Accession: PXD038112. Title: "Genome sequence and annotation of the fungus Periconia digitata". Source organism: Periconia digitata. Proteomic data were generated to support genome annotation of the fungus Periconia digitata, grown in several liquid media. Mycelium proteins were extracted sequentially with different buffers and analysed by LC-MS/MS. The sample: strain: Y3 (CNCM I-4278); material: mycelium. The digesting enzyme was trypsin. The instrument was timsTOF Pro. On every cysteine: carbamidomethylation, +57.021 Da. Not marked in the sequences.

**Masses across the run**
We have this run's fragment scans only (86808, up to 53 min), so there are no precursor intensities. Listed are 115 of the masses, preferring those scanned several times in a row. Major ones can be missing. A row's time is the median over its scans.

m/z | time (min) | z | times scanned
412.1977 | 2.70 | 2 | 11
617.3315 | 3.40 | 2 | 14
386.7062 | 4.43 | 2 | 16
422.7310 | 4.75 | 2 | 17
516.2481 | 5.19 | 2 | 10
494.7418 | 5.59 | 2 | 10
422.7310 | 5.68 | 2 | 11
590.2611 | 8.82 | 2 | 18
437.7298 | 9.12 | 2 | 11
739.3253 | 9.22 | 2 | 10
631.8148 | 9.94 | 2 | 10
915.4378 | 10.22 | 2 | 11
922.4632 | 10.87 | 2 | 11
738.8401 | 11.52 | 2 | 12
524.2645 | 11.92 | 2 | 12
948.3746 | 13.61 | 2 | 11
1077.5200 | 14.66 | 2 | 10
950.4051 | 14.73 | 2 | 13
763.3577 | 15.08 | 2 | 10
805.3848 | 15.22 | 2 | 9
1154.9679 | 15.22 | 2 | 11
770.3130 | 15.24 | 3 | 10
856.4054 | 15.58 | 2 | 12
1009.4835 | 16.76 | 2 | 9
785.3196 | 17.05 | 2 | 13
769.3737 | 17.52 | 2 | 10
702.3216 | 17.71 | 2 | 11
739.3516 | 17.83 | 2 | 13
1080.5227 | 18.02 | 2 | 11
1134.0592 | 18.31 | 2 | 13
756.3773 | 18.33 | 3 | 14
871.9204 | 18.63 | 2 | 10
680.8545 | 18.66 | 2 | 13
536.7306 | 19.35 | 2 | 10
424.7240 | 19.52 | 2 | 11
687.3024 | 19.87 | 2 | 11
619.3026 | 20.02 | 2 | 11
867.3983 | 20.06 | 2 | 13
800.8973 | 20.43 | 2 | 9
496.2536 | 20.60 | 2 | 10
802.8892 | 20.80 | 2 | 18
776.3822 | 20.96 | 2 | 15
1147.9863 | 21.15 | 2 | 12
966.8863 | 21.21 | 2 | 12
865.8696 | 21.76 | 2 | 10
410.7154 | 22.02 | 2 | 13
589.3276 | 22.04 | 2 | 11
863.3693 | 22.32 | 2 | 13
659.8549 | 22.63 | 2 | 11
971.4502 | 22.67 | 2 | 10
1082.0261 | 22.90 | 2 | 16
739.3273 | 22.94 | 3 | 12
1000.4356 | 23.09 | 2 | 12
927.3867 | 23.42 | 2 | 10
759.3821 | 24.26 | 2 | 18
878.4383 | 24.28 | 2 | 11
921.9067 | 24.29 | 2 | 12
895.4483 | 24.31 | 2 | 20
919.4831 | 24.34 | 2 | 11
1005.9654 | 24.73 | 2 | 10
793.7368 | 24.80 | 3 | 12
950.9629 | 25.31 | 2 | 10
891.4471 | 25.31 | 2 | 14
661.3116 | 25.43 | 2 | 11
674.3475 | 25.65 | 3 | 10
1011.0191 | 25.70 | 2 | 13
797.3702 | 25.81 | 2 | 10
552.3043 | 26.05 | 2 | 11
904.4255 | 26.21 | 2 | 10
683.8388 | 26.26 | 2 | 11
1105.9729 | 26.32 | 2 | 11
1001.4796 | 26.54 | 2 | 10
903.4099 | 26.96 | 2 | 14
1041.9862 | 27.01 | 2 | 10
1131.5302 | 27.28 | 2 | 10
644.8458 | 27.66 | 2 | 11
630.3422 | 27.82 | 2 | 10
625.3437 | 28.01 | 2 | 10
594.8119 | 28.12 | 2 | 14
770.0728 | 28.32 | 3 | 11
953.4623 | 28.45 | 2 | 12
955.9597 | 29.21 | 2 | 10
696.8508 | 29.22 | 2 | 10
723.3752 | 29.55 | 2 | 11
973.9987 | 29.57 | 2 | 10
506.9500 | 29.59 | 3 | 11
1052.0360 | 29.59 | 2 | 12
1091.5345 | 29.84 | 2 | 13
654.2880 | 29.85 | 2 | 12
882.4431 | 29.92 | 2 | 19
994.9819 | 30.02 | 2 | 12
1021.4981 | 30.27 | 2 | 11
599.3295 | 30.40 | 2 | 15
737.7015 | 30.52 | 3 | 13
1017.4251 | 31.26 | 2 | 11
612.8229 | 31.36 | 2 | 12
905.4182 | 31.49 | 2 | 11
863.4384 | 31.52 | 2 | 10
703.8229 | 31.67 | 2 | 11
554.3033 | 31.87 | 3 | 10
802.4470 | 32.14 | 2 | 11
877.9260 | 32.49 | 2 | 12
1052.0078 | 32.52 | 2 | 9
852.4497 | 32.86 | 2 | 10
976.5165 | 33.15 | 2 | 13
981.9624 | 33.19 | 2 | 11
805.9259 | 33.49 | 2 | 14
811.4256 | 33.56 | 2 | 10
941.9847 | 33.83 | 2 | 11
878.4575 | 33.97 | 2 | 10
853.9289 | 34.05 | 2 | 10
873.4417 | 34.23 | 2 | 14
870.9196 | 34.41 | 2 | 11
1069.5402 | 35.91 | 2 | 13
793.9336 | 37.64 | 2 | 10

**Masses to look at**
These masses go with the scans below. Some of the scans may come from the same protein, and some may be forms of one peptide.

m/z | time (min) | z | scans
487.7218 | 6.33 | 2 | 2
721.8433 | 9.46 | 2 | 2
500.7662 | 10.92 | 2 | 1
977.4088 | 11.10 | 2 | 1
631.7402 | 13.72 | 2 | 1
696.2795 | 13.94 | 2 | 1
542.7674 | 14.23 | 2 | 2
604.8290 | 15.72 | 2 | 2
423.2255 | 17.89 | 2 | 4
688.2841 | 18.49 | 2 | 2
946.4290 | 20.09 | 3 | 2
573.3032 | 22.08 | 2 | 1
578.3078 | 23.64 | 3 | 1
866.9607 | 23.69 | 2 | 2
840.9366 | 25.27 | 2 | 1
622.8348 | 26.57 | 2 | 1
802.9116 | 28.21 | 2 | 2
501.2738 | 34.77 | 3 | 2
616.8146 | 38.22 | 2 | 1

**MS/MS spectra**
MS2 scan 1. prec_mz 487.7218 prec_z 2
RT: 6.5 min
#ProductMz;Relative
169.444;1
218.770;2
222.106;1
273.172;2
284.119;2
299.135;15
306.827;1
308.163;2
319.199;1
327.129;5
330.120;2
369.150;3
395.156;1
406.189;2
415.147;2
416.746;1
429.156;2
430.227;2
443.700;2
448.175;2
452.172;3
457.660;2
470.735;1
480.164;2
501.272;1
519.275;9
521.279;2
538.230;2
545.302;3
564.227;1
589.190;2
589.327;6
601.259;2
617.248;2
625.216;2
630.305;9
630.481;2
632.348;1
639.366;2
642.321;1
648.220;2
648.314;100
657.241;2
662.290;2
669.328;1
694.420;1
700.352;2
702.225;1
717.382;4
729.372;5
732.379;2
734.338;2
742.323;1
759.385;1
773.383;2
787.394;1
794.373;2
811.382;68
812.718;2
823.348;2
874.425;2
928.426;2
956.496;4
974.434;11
Assignments: 299.135 = a2, 319.199 = y3, 327.129 = b2, 406.189 = y7++, 430.227 = y4-H2O, 501.272 = y5-H2O, 519.275 = y5, 630.305 = y6-H2O, 648.314 = y6, 811.382 = y7, 974.434 = parent
What it could be:
1) YYEAEATK (probable, 95%)

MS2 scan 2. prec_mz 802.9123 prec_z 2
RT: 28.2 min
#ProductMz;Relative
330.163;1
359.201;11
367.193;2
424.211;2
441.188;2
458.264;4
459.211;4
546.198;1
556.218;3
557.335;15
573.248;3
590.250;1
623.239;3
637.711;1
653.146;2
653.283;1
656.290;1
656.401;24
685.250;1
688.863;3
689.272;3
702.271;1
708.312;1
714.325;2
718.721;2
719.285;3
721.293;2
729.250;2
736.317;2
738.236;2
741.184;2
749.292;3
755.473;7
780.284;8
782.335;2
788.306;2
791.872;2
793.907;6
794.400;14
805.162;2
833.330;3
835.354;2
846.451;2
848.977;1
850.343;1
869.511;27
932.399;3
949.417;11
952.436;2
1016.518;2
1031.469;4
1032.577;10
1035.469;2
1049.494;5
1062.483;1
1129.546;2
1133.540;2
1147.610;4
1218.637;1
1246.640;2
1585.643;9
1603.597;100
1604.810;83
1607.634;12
Assignments: 330.163 = b3, 359.201 = y3, 441.188 = b4-H2O, 458.264 = y4, 459.211 = b4, 556.218 = b5-NH3, 557.335 = y5, 573.248 = b5, 656.401 = y6, 688.863 = y12++, 708.312 = a6, 719.285 = b6-NH3, 736.317 = b6, 755.473 = y7, 793.907 = parent-H2O++, 794.400 = parent-NH3++, 833.330 = b7-NH3, 850.343 = b7, 869.511 = y8, 932.399 = b8-NH3, 949.417 = b8, 1031.469 = b9-NH3, 1032.577 = y9, 1129.546 = b10-H2O, 1246.640 = b11, 1604.810 = parent
What it could be:
1) LDTENYNVVVVSPR (confident, 99%)

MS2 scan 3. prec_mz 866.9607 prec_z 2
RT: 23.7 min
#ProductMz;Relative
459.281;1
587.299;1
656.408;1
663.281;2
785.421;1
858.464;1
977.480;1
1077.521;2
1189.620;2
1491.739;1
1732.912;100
Against scan 2, the neutral mass is about 128.10 Da heavier. Recurring here: scan 2's y6. Shifted by that mass: that scan's b4 to 587.299 (b5 here), b8 to 1077.521 (b9 here).
Assignments: 587.299 = b5, 656.408 = y6, 858.464 = parent-NH3++, 1077.521 = b9, 1491.739 = y13, 1732.912 = parent
What it could be:
1) KLDTENYNVVVVSPR (possible, 60%)

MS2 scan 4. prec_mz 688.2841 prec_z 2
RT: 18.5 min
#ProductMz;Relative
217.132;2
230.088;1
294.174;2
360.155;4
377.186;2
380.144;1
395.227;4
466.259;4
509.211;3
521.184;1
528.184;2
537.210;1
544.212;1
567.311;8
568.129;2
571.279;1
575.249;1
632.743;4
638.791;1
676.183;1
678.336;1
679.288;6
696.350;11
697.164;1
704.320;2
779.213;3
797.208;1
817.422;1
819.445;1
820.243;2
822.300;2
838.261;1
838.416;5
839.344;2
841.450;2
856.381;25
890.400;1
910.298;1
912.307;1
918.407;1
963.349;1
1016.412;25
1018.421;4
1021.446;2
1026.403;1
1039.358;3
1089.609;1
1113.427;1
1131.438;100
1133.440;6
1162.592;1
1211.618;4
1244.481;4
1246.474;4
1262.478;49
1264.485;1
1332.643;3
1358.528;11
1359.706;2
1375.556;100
Assignments: 217.132 = a2, 360.155 = b3, 395.227 = y3, 466.259 = y4, 567.311 = y5, 678.336 = y6-H2O, 696.350 = y6, 856.381 = y7, 910.298 = b7, 1016.412 = y8, 1113.427 = y9-H2O, 1131.438 = y9, 1262.478 = y10, 1375.556 = parent
What it could be:
1) IMDCCETATFK (confident, 99%)

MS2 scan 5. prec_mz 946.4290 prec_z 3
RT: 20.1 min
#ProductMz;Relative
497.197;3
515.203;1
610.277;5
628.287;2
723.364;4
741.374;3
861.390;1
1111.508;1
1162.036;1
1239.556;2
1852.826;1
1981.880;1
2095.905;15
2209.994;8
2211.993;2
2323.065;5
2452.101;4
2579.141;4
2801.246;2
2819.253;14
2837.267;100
Assignments: 497.197 = b4-H2O, 515.203 = b4, 610.277 = b5-H2O, 628.287 = b5, 723.364 = b6-H2O, 741.374 = b6, 1111.508 = y11, 1162.036 = y21++, 1239.556 = y12, 1852.826 = y17, 1981.880 = y18, 2209.994 = y20, 2323.065 = y21, 2452.101 = y22, 2837.267 = parent
What it could be:
1) EQQELIDEENEQLQGHENSANASPK (probable, 90%)

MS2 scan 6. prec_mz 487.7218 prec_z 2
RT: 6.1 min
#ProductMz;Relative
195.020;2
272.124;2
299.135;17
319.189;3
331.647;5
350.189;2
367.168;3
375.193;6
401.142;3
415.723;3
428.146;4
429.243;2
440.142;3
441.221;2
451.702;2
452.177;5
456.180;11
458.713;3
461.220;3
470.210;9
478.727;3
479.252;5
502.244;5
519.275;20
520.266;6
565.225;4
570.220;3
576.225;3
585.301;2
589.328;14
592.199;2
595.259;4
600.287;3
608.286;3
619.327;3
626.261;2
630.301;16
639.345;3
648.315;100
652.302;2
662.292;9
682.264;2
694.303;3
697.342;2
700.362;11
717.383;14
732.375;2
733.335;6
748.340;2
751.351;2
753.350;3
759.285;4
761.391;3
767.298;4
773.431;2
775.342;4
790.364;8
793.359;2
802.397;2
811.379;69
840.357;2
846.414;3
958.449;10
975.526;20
Same precursor as scan 1 and at about the same time. The peaks in common include scan 1's y5, y6 and y7.
Assignments: 272.124 = int. AEA, 299.135 = a2, 456.180 = b3, 478.727 = parent-H2O++, 502.244 = y5-NH3, 519.275 = y5, 630.301 = y6-H2O, 648.315 = y6, 793.359 = y7-H2O, 811.379 = y7
What it could be:
1) YYEAEATK (likely, 80%)

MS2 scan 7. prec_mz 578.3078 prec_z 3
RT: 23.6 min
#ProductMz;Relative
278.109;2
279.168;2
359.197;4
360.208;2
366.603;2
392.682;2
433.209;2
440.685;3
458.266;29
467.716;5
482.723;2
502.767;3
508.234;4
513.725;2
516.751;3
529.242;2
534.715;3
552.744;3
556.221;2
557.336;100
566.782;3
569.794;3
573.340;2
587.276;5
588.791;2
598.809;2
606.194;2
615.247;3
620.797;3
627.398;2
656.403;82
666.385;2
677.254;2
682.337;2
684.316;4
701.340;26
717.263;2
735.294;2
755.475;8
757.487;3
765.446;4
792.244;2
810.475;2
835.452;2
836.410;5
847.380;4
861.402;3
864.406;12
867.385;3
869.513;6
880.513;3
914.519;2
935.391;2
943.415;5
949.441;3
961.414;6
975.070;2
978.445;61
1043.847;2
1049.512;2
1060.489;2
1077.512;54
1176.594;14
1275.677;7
Against scan 2, this peptide measures about 128.09 Da heavier. The peaks in common include scan 2's y3, y5, y6, y7 and y8. Shifted by that mass: scan 2's b3 to 458.266 (b4 here), b5 to 701.340 (b6 here), b6 to 864.406 (b7 here), b7 to 978.445 (b8 here), b8 to 1077.512 (b9 here).
Assignments: 278.109 = int. NY, 279.168 = y5++, 359.197 = y3, 458.266 = b4, 557.336 = y5, 588.791 = b10++, 656.403 = y6, 684.316 = b6-NH3, 701.340 = b6, 755.475 = y7, 836.410 = a7, 847.380 = b7-NH3, 864.406 = b7, 869.513 = y8, 961.414 = b8-NH3, 978.445 = b8, 1049.512 = a9, 1060.489 = b9-NH3, 1077.512 = b9, 1176.594 = b10, 1275.677 = b11
What it could be:
1) KLDTENYNVVVVSPR (confident, 99%)

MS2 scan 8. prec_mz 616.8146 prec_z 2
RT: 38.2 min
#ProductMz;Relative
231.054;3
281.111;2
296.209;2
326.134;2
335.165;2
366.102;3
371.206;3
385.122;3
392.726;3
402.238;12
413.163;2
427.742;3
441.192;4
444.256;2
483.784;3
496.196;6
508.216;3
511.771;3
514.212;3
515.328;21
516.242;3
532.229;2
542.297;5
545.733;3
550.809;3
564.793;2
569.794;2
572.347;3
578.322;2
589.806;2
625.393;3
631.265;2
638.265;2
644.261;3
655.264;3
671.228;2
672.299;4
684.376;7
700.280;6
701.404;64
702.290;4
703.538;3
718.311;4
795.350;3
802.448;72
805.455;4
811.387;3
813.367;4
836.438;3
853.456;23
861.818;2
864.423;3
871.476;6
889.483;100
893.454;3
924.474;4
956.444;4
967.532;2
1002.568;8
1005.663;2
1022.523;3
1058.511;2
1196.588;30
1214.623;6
Assignments: 326.134 = b3-H2O, 392.726 = y6-H2O++, 402.238 = y3, 413.163 = b4-H2O, 514.212 = b5-H2O, 515.328 = y4, 532.229 = b5, 684.376 = y5-NH3, 700.280 = b6-H2O, 701.404 = y5, 718.311 = b6, 802.448 = y6, 813.367 = b7-H2O, 871.476 = y7-H2O, 889.483 = y7, 1002.568 = y8, 1058.511 = b9
What it could be:
1) DDLSTWLNLR (confident, 99%)

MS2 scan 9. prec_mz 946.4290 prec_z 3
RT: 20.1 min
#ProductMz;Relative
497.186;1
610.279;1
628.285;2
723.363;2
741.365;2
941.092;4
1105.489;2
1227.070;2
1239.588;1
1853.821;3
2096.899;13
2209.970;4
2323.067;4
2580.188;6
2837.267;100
Same precursor as scan 5 and at about the same time. The peaks in common include scan 5's b5, b6, y20 and y21.
Assignments: 497.186 = b4-H2O, 610.279 = b5-H2O, 628.285 = b5, 723.363 = b6-H2O, 741.365 = b6, 1105.489 = y20++, 1239.588 = y12, 2096.899 = y19, 2209.970 = y20, 2323.067 = y21, 2580.188 = y23, 2837.267 = parent
What it could be:
1) EQQELIDEENEQLQGHENSANASPK (possible, 60%)

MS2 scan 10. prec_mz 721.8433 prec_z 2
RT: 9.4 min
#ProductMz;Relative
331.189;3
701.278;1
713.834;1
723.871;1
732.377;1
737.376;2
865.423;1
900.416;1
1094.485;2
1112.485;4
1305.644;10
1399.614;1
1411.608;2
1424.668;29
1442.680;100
Assignments: 737.376 = y7, 900.416 = b8, 1094.485 = b10-H2O, 1112.485 = b10, 1305.644 = y12
What it could be:
1) HPVEDQPPPDPSK (probable, 90%)

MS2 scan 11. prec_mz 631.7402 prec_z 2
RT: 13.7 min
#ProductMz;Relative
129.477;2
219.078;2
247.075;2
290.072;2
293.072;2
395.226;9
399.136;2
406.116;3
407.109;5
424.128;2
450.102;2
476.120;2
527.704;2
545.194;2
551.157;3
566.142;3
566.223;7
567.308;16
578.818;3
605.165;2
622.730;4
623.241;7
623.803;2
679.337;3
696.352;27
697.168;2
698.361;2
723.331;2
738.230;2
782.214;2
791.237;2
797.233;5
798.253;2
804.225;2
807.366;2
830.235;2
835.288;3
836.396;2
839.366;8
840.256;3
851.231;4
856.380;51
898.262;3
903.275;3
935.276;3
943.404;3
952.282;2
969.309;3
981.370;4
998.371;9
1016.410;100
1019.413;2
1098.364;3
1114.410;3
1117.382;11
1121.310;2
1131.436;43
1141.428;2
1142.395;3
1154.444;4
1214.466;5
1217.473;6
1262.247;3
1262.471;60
Compared with scan 4, this peptide measures about 113.09 Da lighter. Shared peaks include that scan's y3, y5, y6, y7, y8 and y9. Shifted by that mass: that scan's b3 to 247.075 (b2 here).
Assignments: 219.078 = a2, 247.075 = b2, 395.226 = y3, 407.109 = b3, 551.157 = int. CCET, 566.223 = y9++, 567.308 = y5, 622.730 = parent-H2O++, 696.352 = y6, 839.366 = y7-NH3, 856.380 = y7, 969.309 = b8, 1016.410 = y8, 1098.364 = b9-H2O, 1114.410 = y9-NH3, 1131.436 = y9, 1262.471 = parent
What it could be:
1) MDCCETATFK (confident, 99%)

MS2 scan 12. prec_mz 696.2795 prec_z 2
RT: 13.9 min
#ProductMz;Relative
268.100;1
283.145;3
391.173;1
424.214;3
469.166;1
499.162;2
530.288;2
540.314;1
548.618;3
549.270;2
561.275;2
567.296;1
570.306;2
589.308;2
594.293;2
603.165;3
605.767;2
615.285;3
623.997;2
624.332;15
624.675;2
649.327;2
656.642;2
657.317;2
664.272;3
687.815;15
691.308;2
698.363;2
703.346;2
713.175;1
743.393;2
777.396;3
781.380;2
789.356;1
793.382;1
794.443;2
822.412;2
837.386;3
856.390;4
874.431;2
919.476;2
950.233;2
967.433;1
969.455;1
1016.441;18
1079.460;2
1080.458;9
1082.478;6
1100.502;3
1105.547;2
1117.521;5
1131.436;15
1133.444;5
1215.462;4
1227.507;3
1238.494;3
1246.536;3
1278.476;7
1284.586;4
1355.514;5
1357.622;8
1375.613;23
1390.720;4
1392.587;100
Compared with scan 4, the neutral mass is about 15.99 Da heavier. Recurring here: that scan's y7 and y9. Moved by the same mass: scan 4's y10 to 1278.476.
Assignments: 856.390 = y7, 1131.436 = y9, 1278.476 = y10
What it could be:
1) IM[+15.9949]DCCETATFK (probable, 90%)

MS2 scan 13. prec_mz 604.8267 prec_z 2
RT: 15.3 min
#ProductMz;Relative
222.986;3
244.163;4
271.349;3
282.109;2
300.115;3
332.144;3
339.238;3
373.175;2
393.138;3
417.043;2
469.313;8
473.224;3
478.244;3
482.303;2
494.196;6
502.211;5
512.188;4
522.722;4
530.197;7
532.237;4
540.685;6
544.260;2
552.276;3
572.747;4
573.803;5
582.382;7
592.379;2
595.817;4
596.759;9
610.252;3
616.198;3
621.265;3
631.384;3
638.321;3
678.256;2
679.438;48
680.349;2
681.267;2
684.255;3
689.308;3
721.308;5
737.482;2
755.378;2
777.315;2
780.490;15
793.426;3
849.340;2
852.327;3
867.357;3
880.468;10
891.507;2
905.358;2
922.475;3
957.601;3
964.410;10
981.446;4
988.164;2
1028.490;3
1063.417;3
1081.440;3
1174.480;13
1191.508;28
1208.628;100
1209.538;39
Assignments: 244.163 = y2, 282.109 = b3-H2O, 300.115 = b3, 469.313 = y4, 502.211 = a5, 512.188 = b5-H2O, 530.197 = b5, 582.382 = y5, 595.817 = parent-H2O++, 679.438 = y6, 780.490 = y7, 891.507 = y8-H2O
What it could be:
1) [-17.0265]-QSTETPLPKPK (likely, 80%)

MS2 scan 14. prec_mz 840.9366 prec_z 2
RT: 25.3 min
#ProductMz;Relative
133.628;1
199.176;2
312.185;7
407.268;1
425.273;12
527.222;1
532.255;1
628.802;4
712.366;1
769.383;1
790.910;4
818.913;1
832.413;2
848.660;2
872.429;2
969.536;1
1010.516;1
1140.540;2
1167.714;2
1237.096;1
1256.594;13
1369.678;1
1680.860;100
Assignments: 312.185 = b3, 425.273 = b4, 628.802 = y11++, 712.366 = y6, 769.383 = b7, 832.413 = parent-NH3++, 1256.594 = y11, 1369.678 = b13, 1680.860 = parent
What it could be:
1) TPLLPSCTVGTIEHR (probable, 90%)

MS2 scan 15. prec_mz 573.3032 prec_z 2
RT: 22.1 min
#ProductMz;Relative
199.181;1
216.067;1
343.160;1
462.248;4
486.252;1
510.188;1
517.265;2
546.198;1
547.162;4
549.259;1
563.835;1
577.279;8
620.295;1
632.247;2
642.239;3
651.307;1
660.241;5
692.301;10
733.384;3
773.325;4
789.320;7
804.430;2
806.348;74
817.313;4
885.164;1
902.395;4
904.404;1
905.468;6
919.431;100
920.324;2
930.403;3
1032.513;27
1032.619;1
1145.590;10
Assignments: 199.181 = a2, 343.160 = int. IND, 462.248 = y4, 577.279 = y5, 692.301 = y6, 789.320 = y7-NH3, 806.348 = y7, 919.431 = y8, 1032.513 = y9, 1145.590 = parent
What it could be:
1) ILINDDSDIK (confident, 99%)

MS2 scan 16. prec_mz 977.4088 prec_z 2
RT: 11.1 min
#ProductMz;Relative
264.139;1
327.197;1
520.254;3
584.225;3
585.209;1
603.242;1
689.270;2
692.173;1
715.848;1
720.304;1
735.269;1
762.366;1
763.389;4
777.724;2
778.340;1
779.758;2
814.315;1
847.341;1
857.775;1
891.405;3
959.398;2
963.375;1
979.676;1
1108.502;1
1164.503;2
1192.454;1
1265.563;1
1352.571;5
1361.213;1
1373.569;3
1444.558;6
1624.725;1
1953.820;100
Assignments: 584.225 = b6-H2O, 585.209 = b6-NH3, 689.270 = b7, 762.366 = y8, 847.341 = b9, 891.405 = y9, 1164.503 = y12, 1192.454 = b12, 1265.563 = y13, 1352.571 = y14, 1953.820 = parent
What it could be:
1) SNEAEASTGDTEGSVGSAER (probable, 90%)

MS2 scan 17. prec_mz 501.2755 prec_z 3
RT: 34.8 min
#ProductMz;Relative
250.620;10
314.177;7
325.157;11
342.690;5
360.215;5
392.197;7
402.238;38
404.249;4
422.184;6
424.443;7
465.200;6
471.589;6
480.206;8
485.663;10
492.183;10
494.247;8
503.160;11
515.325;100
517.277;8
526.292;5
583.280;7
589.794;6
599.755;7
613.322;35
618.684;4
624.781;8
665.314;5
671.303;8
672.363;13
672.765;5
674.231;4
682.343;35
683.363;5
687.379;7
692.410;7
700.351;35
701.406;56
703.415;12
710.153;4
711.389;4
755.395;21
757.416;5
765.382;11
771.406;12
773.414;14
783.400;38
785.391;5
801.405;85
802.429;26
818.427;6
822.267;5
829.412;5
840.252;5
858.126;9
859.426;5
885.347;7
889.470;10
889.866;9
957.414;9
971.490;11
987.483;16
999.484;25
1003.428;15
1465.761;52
Relative to scan 8, the neutral mass is about 269.19 Da heavier. The peaks in common include that scan's y3, y4, y5 and y7. Moved by the same mass: scan 8's b5 to 801.405 (b7 here), b6 to 987.483 (b8 here).
Assignments: 250.620 = b4++, 342.690 = y5-NH3++, 392.197 = b7-H2O++, 402.238 = y3, 494.247 = b8++, 515.325 = y4, 613.322 = b5, 672.363 = a6, 682.343 = b6-H2O, 700.351 = b6, 701.406 = y5, 773.414 = a7, 783.400 = b7-H2O, 801.405 = b7, 889.470 = y7, 987.483 = b8
What it could be:
1) LRDDLSTWLNLR (probable, 90%)

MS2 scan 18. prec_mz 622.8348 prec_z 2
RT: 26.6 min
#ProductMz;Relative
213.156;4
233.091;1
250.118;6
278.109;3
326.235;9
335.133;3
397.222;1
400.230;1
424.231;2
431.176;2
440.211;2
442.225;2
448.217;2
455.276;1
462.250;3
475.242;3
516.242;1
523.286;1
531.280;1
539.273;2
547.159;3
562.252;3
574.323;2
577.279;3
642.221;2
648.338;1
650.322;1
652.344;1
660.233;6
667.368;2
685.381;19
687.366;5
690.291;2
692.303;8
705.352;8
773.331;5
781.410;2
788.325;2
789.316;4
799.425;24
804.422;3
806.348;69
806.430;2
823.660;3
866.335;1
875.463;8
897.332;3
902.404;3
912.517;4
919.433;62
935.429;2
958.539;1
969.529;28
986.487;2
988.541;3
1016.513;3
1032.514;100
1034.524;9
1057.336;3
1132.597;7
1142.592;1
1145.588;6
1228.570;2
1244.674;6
Compared with scan 15, the neutral mass is about 99.06 Da heavier. The peaks in common include scan 15's y4, y5, y6, y7, y8 and y9.
Assignments: 213.156 = b2, 326.235 = b3, 431.176 = int. DSDI, 462.250 = y4, 577.279 = y5, 692.303 = y6, 788.325 = y7-H2O, 789.316 = y7-NH3, 806.348 = y7, 902.404 = y8-NH3, 919.433 = y8, 1032.514 = y9, 1145.588 = y10
What it could be:
1) VILINDDSDIK (confident, 99%)
Another precursor seems to contribute: EQLAVGMGEALK, 2+, precursor 623.32. Ions: 442.225 = b4, 648.338 = y6, 705.352 = y7, 804.422 = y8, 875.463 = y9, 988.541 = y10

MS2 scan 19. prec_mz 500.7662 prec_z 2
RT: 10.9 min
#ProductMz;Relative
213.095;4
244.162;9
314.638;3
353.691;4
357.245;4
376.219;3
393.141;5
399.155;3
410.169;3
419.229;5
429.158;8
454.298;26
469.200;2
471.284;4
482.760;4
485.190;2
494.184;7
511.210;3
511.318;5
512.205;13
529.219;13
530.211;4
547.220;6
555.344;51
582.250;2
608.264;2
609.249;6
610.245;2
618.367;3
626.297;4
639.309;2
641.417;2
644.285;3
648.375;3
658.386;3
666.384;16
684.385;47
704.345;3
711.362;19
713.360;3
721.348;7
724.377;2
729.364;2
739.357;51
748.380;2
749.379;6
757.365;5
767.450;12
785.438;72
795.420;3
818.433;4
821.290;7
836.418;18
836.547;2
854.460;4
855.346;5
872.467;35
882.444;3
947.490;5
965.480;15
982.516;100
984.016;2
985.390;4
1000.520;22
Assignments: 244.162 = y2, 357.245 = y3, 429.158 = b4-NH3, 454.298 = y4, 529.219 = b5-H2O, 530.211 = b5-NH3, 547.220 = b5, 555.344 = y5, 644.285 = b6, 666.384 = y6-H2O, 684.385 = y6, 739.357 = b7-H2O, 757.365 = b7, 785.438 = y7, 836.418 = b8-H2O, 854.460 = y8-H2O, 872.467 = y8, 1000.520 = parent
What it could be:
1) QSTETPLPK (confident, 99%)

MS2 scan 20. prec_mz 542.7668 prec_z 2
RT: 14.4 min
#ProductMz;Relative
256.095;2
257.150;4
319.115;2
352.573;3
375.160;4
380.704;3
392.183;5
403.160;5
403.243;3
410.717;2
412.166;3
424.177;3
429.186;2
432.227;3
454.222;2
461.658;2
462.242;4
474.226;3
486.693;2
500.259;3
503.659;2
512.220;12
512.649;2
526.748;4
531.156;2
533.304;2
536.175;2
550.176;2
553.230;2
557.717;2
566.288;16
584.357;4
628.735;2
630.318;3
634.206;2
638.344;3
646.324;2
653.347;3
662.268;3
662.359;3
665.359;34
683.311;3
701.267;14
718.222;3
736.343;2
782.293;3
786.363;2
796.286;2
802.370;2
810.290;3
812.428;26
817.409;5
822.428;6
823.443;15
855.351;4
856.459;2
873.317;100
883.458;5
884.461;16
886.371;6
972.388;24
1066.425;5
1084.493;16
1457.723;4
Assignments: 256.095 = b3-NH3, 403.160 = b4-NH3, 432.227 = int. NAFV, 566.288 = y5, 665.359 = y6, 736.343 = b7-NH3, 812.428 = y7, 883.458 = y8
What it could be:
1) SNAFVYAQGK (likely, 75%)

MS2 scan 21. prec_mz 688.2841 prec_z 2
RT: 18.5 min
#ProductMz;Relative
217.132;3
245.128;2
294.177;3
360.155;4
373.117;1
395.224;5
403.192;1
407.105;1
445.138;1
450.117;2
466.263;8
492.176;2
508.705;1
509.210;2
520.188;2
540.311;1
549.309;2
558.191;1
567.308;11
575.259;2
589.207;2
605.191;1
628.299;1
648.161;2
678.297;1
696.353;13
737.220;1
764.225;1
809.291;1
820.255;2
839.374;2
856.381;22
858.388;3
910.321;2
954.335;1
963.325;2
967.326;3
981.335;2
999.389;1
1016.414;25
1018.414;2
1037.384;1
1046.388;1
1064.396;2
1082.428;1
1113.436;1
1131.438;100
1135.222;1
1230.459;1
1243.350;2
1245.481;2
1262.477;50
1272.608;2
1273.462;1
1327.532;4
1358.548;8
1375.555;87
Same precursor as scan 4 and at about the same time. Recurring here: scan 4's y3, y4, y5, y6, y7, y8, y9 and y10.
Assignments: 217.132 = a2, 245.128 = b2, 294.177 = y2, 360.155 = b3, 395.224 = y3, 407.105 = int. MDC, 466.263 = y4, 508.705 = y8++, 520.188 = b4, 549.309 = y5-H2O, 567.308 = y5, 696.353 = y6, 856.381 = y7, 910.321 = b7, 963.325 = b8-H2O, 981.335 = b8, 999.389 = y8-NH3, 1016.414 = y8, 1064.396 = b9-H2O, 1113.436 = y9-H2O, 1131.438 = y9, 1262.477 = y10, 1375.555 = parent
What it could be:
1) IMDCCETATFK (confident, 99%)

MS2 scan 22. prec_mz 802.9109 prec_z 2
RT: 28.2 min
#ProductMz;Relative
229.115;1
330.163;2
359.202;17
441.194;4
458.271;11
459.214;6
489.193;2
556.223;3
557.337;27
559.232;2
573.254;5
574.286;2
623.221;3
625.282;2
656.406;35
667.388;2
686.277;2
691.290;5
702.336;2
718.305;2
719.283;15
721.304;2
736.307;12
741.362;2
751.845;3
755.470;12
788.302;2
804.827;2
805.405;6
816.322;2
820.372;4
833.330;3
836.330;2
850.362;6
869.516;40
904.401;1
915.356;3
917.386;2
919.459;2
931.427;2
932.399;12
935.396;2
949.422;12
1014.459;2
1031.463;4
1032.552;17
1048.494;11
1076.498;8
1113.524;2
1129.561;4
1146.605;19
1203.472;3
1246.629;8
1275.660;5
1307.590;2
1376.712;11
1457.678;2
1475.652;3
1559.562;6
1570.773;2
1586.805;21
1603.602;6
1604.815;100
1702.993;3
Same precursor as scan 2 and at about the same time. Recurring here: that scan's b8, b11, y3, y4, y5, y6, y7 and y8.
Assignments: 229.115 = b2, 330.163 = b3, 359.202 = y3, 441.194 = b4-H2O, 458.271 = y4, 459.214 = b4, 556.223 = b5-NH3, 557.337 = y5, 573.254 = b5, 656.406 = y6, 718.305 = b6-H2O, 719.283 = b6-NH3, 736.307 = b6, 755.470 = y7, 833.330 = b7-NH3, 850.362 = b7, 869.516 = y8, 931.427 = b8-H2O, 932.399 = b8-NH3, 949.422 = b8, 1031.463 = b9-NH3, 1048.494 = b9, 1129.561 = b10-H2O, 1146.605 = y10, 1246.629 = b11, 1275.660 = y11, 1376.712 = y12, 1604.815 = parent
What it could be:
1) LDTENYNVVVVSPR (confident, 99%)

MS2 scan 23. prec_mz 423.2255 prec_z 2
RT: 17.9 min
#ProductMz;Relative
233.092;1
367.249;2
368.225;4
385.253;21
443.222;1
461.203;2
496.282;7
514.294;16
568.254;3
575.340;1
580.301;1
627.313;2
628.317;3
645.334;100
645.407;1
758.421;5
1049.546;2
Assignments: 368.225 = y3-NH3, 385.253 = y3, 461.203 = b4, 496.282 = y4-H2O, 514.294 = y4, 645.334 = y5, 758.421 = y6
What it could be:
1) SIMEPIR (confident, 99%)

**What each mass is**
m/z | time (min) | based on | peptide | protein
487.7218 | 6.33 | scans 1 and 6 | YYEAEATK | NADH:ubiquinone reductase (non-electrogenic) (A0A9W4UAD3)
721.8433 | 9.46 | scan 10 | HPVEDQPPPDPSK | NADH:ubiquinone reductase (non-electrogenic) (A0A9W4UAD3)
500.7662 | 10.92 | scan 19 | QSTETPLPK | NADH:ubiquinone reductase (non-electrogenic) (A0A9W4UAD3)
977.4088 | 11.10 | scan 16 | SNEAEASTGDTEGSVGSAER | Letm1 RBD domain-containing protein (A0A9W4U4E5)
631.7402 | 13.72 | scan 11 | MDCCETATFK | NADH:ubiquinone reductase (non-electrogenic) (A0A9W4UAD3)
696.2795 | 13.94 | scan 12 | IM[+15.9949]DCCETATFK | NADH:ubiquinone reductase (non-electrogenic) (A0A9W4UAD3)
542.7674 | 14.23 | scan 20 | SNAFVYAQGK (uncertain) | Letm1 RBD domain-containing protein (A0A9W4U4E5), if the peptide is right
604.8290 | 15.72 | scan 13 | [-17.0265]-QSTETPLPKPK (uncertain) | NADH:ubiquinone reductase (non-electrogenic) (A0A9W4UAD3), if the peptide is right
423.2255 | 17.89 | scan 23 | SIMEPIR | NADH:ubiquinone reductase (non-electrogenic) (A0A9W4UAD3)
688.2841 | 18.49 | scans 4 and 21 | IMDCCETATFK | NADH:ubiquinone reductase (non-electrogenic) (A0A9W4UAD3)
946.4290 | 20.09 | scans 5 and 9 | EQQELIDEENEQLQGHENSANASPK | Letm1 RBD domain-containing protein (A0A9W4U4E5)
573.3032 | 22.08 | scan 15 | ILINDDSDIK | NADH:ubiquinone reductase (non-electrogenic) (A0A9W4UAD3)
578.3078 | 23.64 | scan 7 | KLDTENYNVVVVSPR | NADH:ubiquinone reductase (non-electrogenic) (A0A9W4UAD3)
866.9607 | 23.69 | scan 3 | KLDTENYNVVVVSPR (uncertain) | NADH:ubiquinone reductase (non-electrogenic) (A0A9W4UAD3), if the peptide is right
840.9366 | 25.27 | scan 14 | TPLLPSCTVGTIEHR | NADH:ubiquinone reductase (non-electrogenic) (A0A9W4UAD3)
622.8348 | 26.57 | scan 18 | VILINDDSDIK | NADH:ubiquinone reductase (non-electrogenic) (A0A9W4UAD3)
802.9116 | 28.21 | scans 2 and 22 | LDTENYNVVVVSPR | NADH:ubiquinone reductase (non-electrogenic) (A0A9W4UAD3)
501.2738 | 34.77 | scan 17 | LRDDLSTWLNLR | Letm1 RBD domain-containing protein (A0A9W4U4E5)
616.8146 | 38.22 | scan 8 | DDLSTWLNLR | Letm1 RBD domain-containing protein (A0A9W4U4E5)

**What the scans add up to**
- Scans 1, 2, 4, 7, 10, 11, 12, 14, 15, 18, 19, 21, 22 and 23: 11 peptides of NADH:ubiquinone reductase (non-electrogenic) (PDIGIT_LOCUS5317, A0A9W4UAD3). These scans cover residues 86-94, 129-141, 159-173, 179-200, 212-219, 226-236 and 285-295 of its 608 residues. Scans 3, 6 and 13 may belong here too.
- Scans 5, 8, 16 and 17: 4 peptides of Letm1 RBD domain-containing protein (PDIGIT_LOCUS2231, A0A9W4U4E5). These scans cover residues 379-390, 460-484 and 505-524 of its 545 residues. Scans 9 and 20 may belong here too.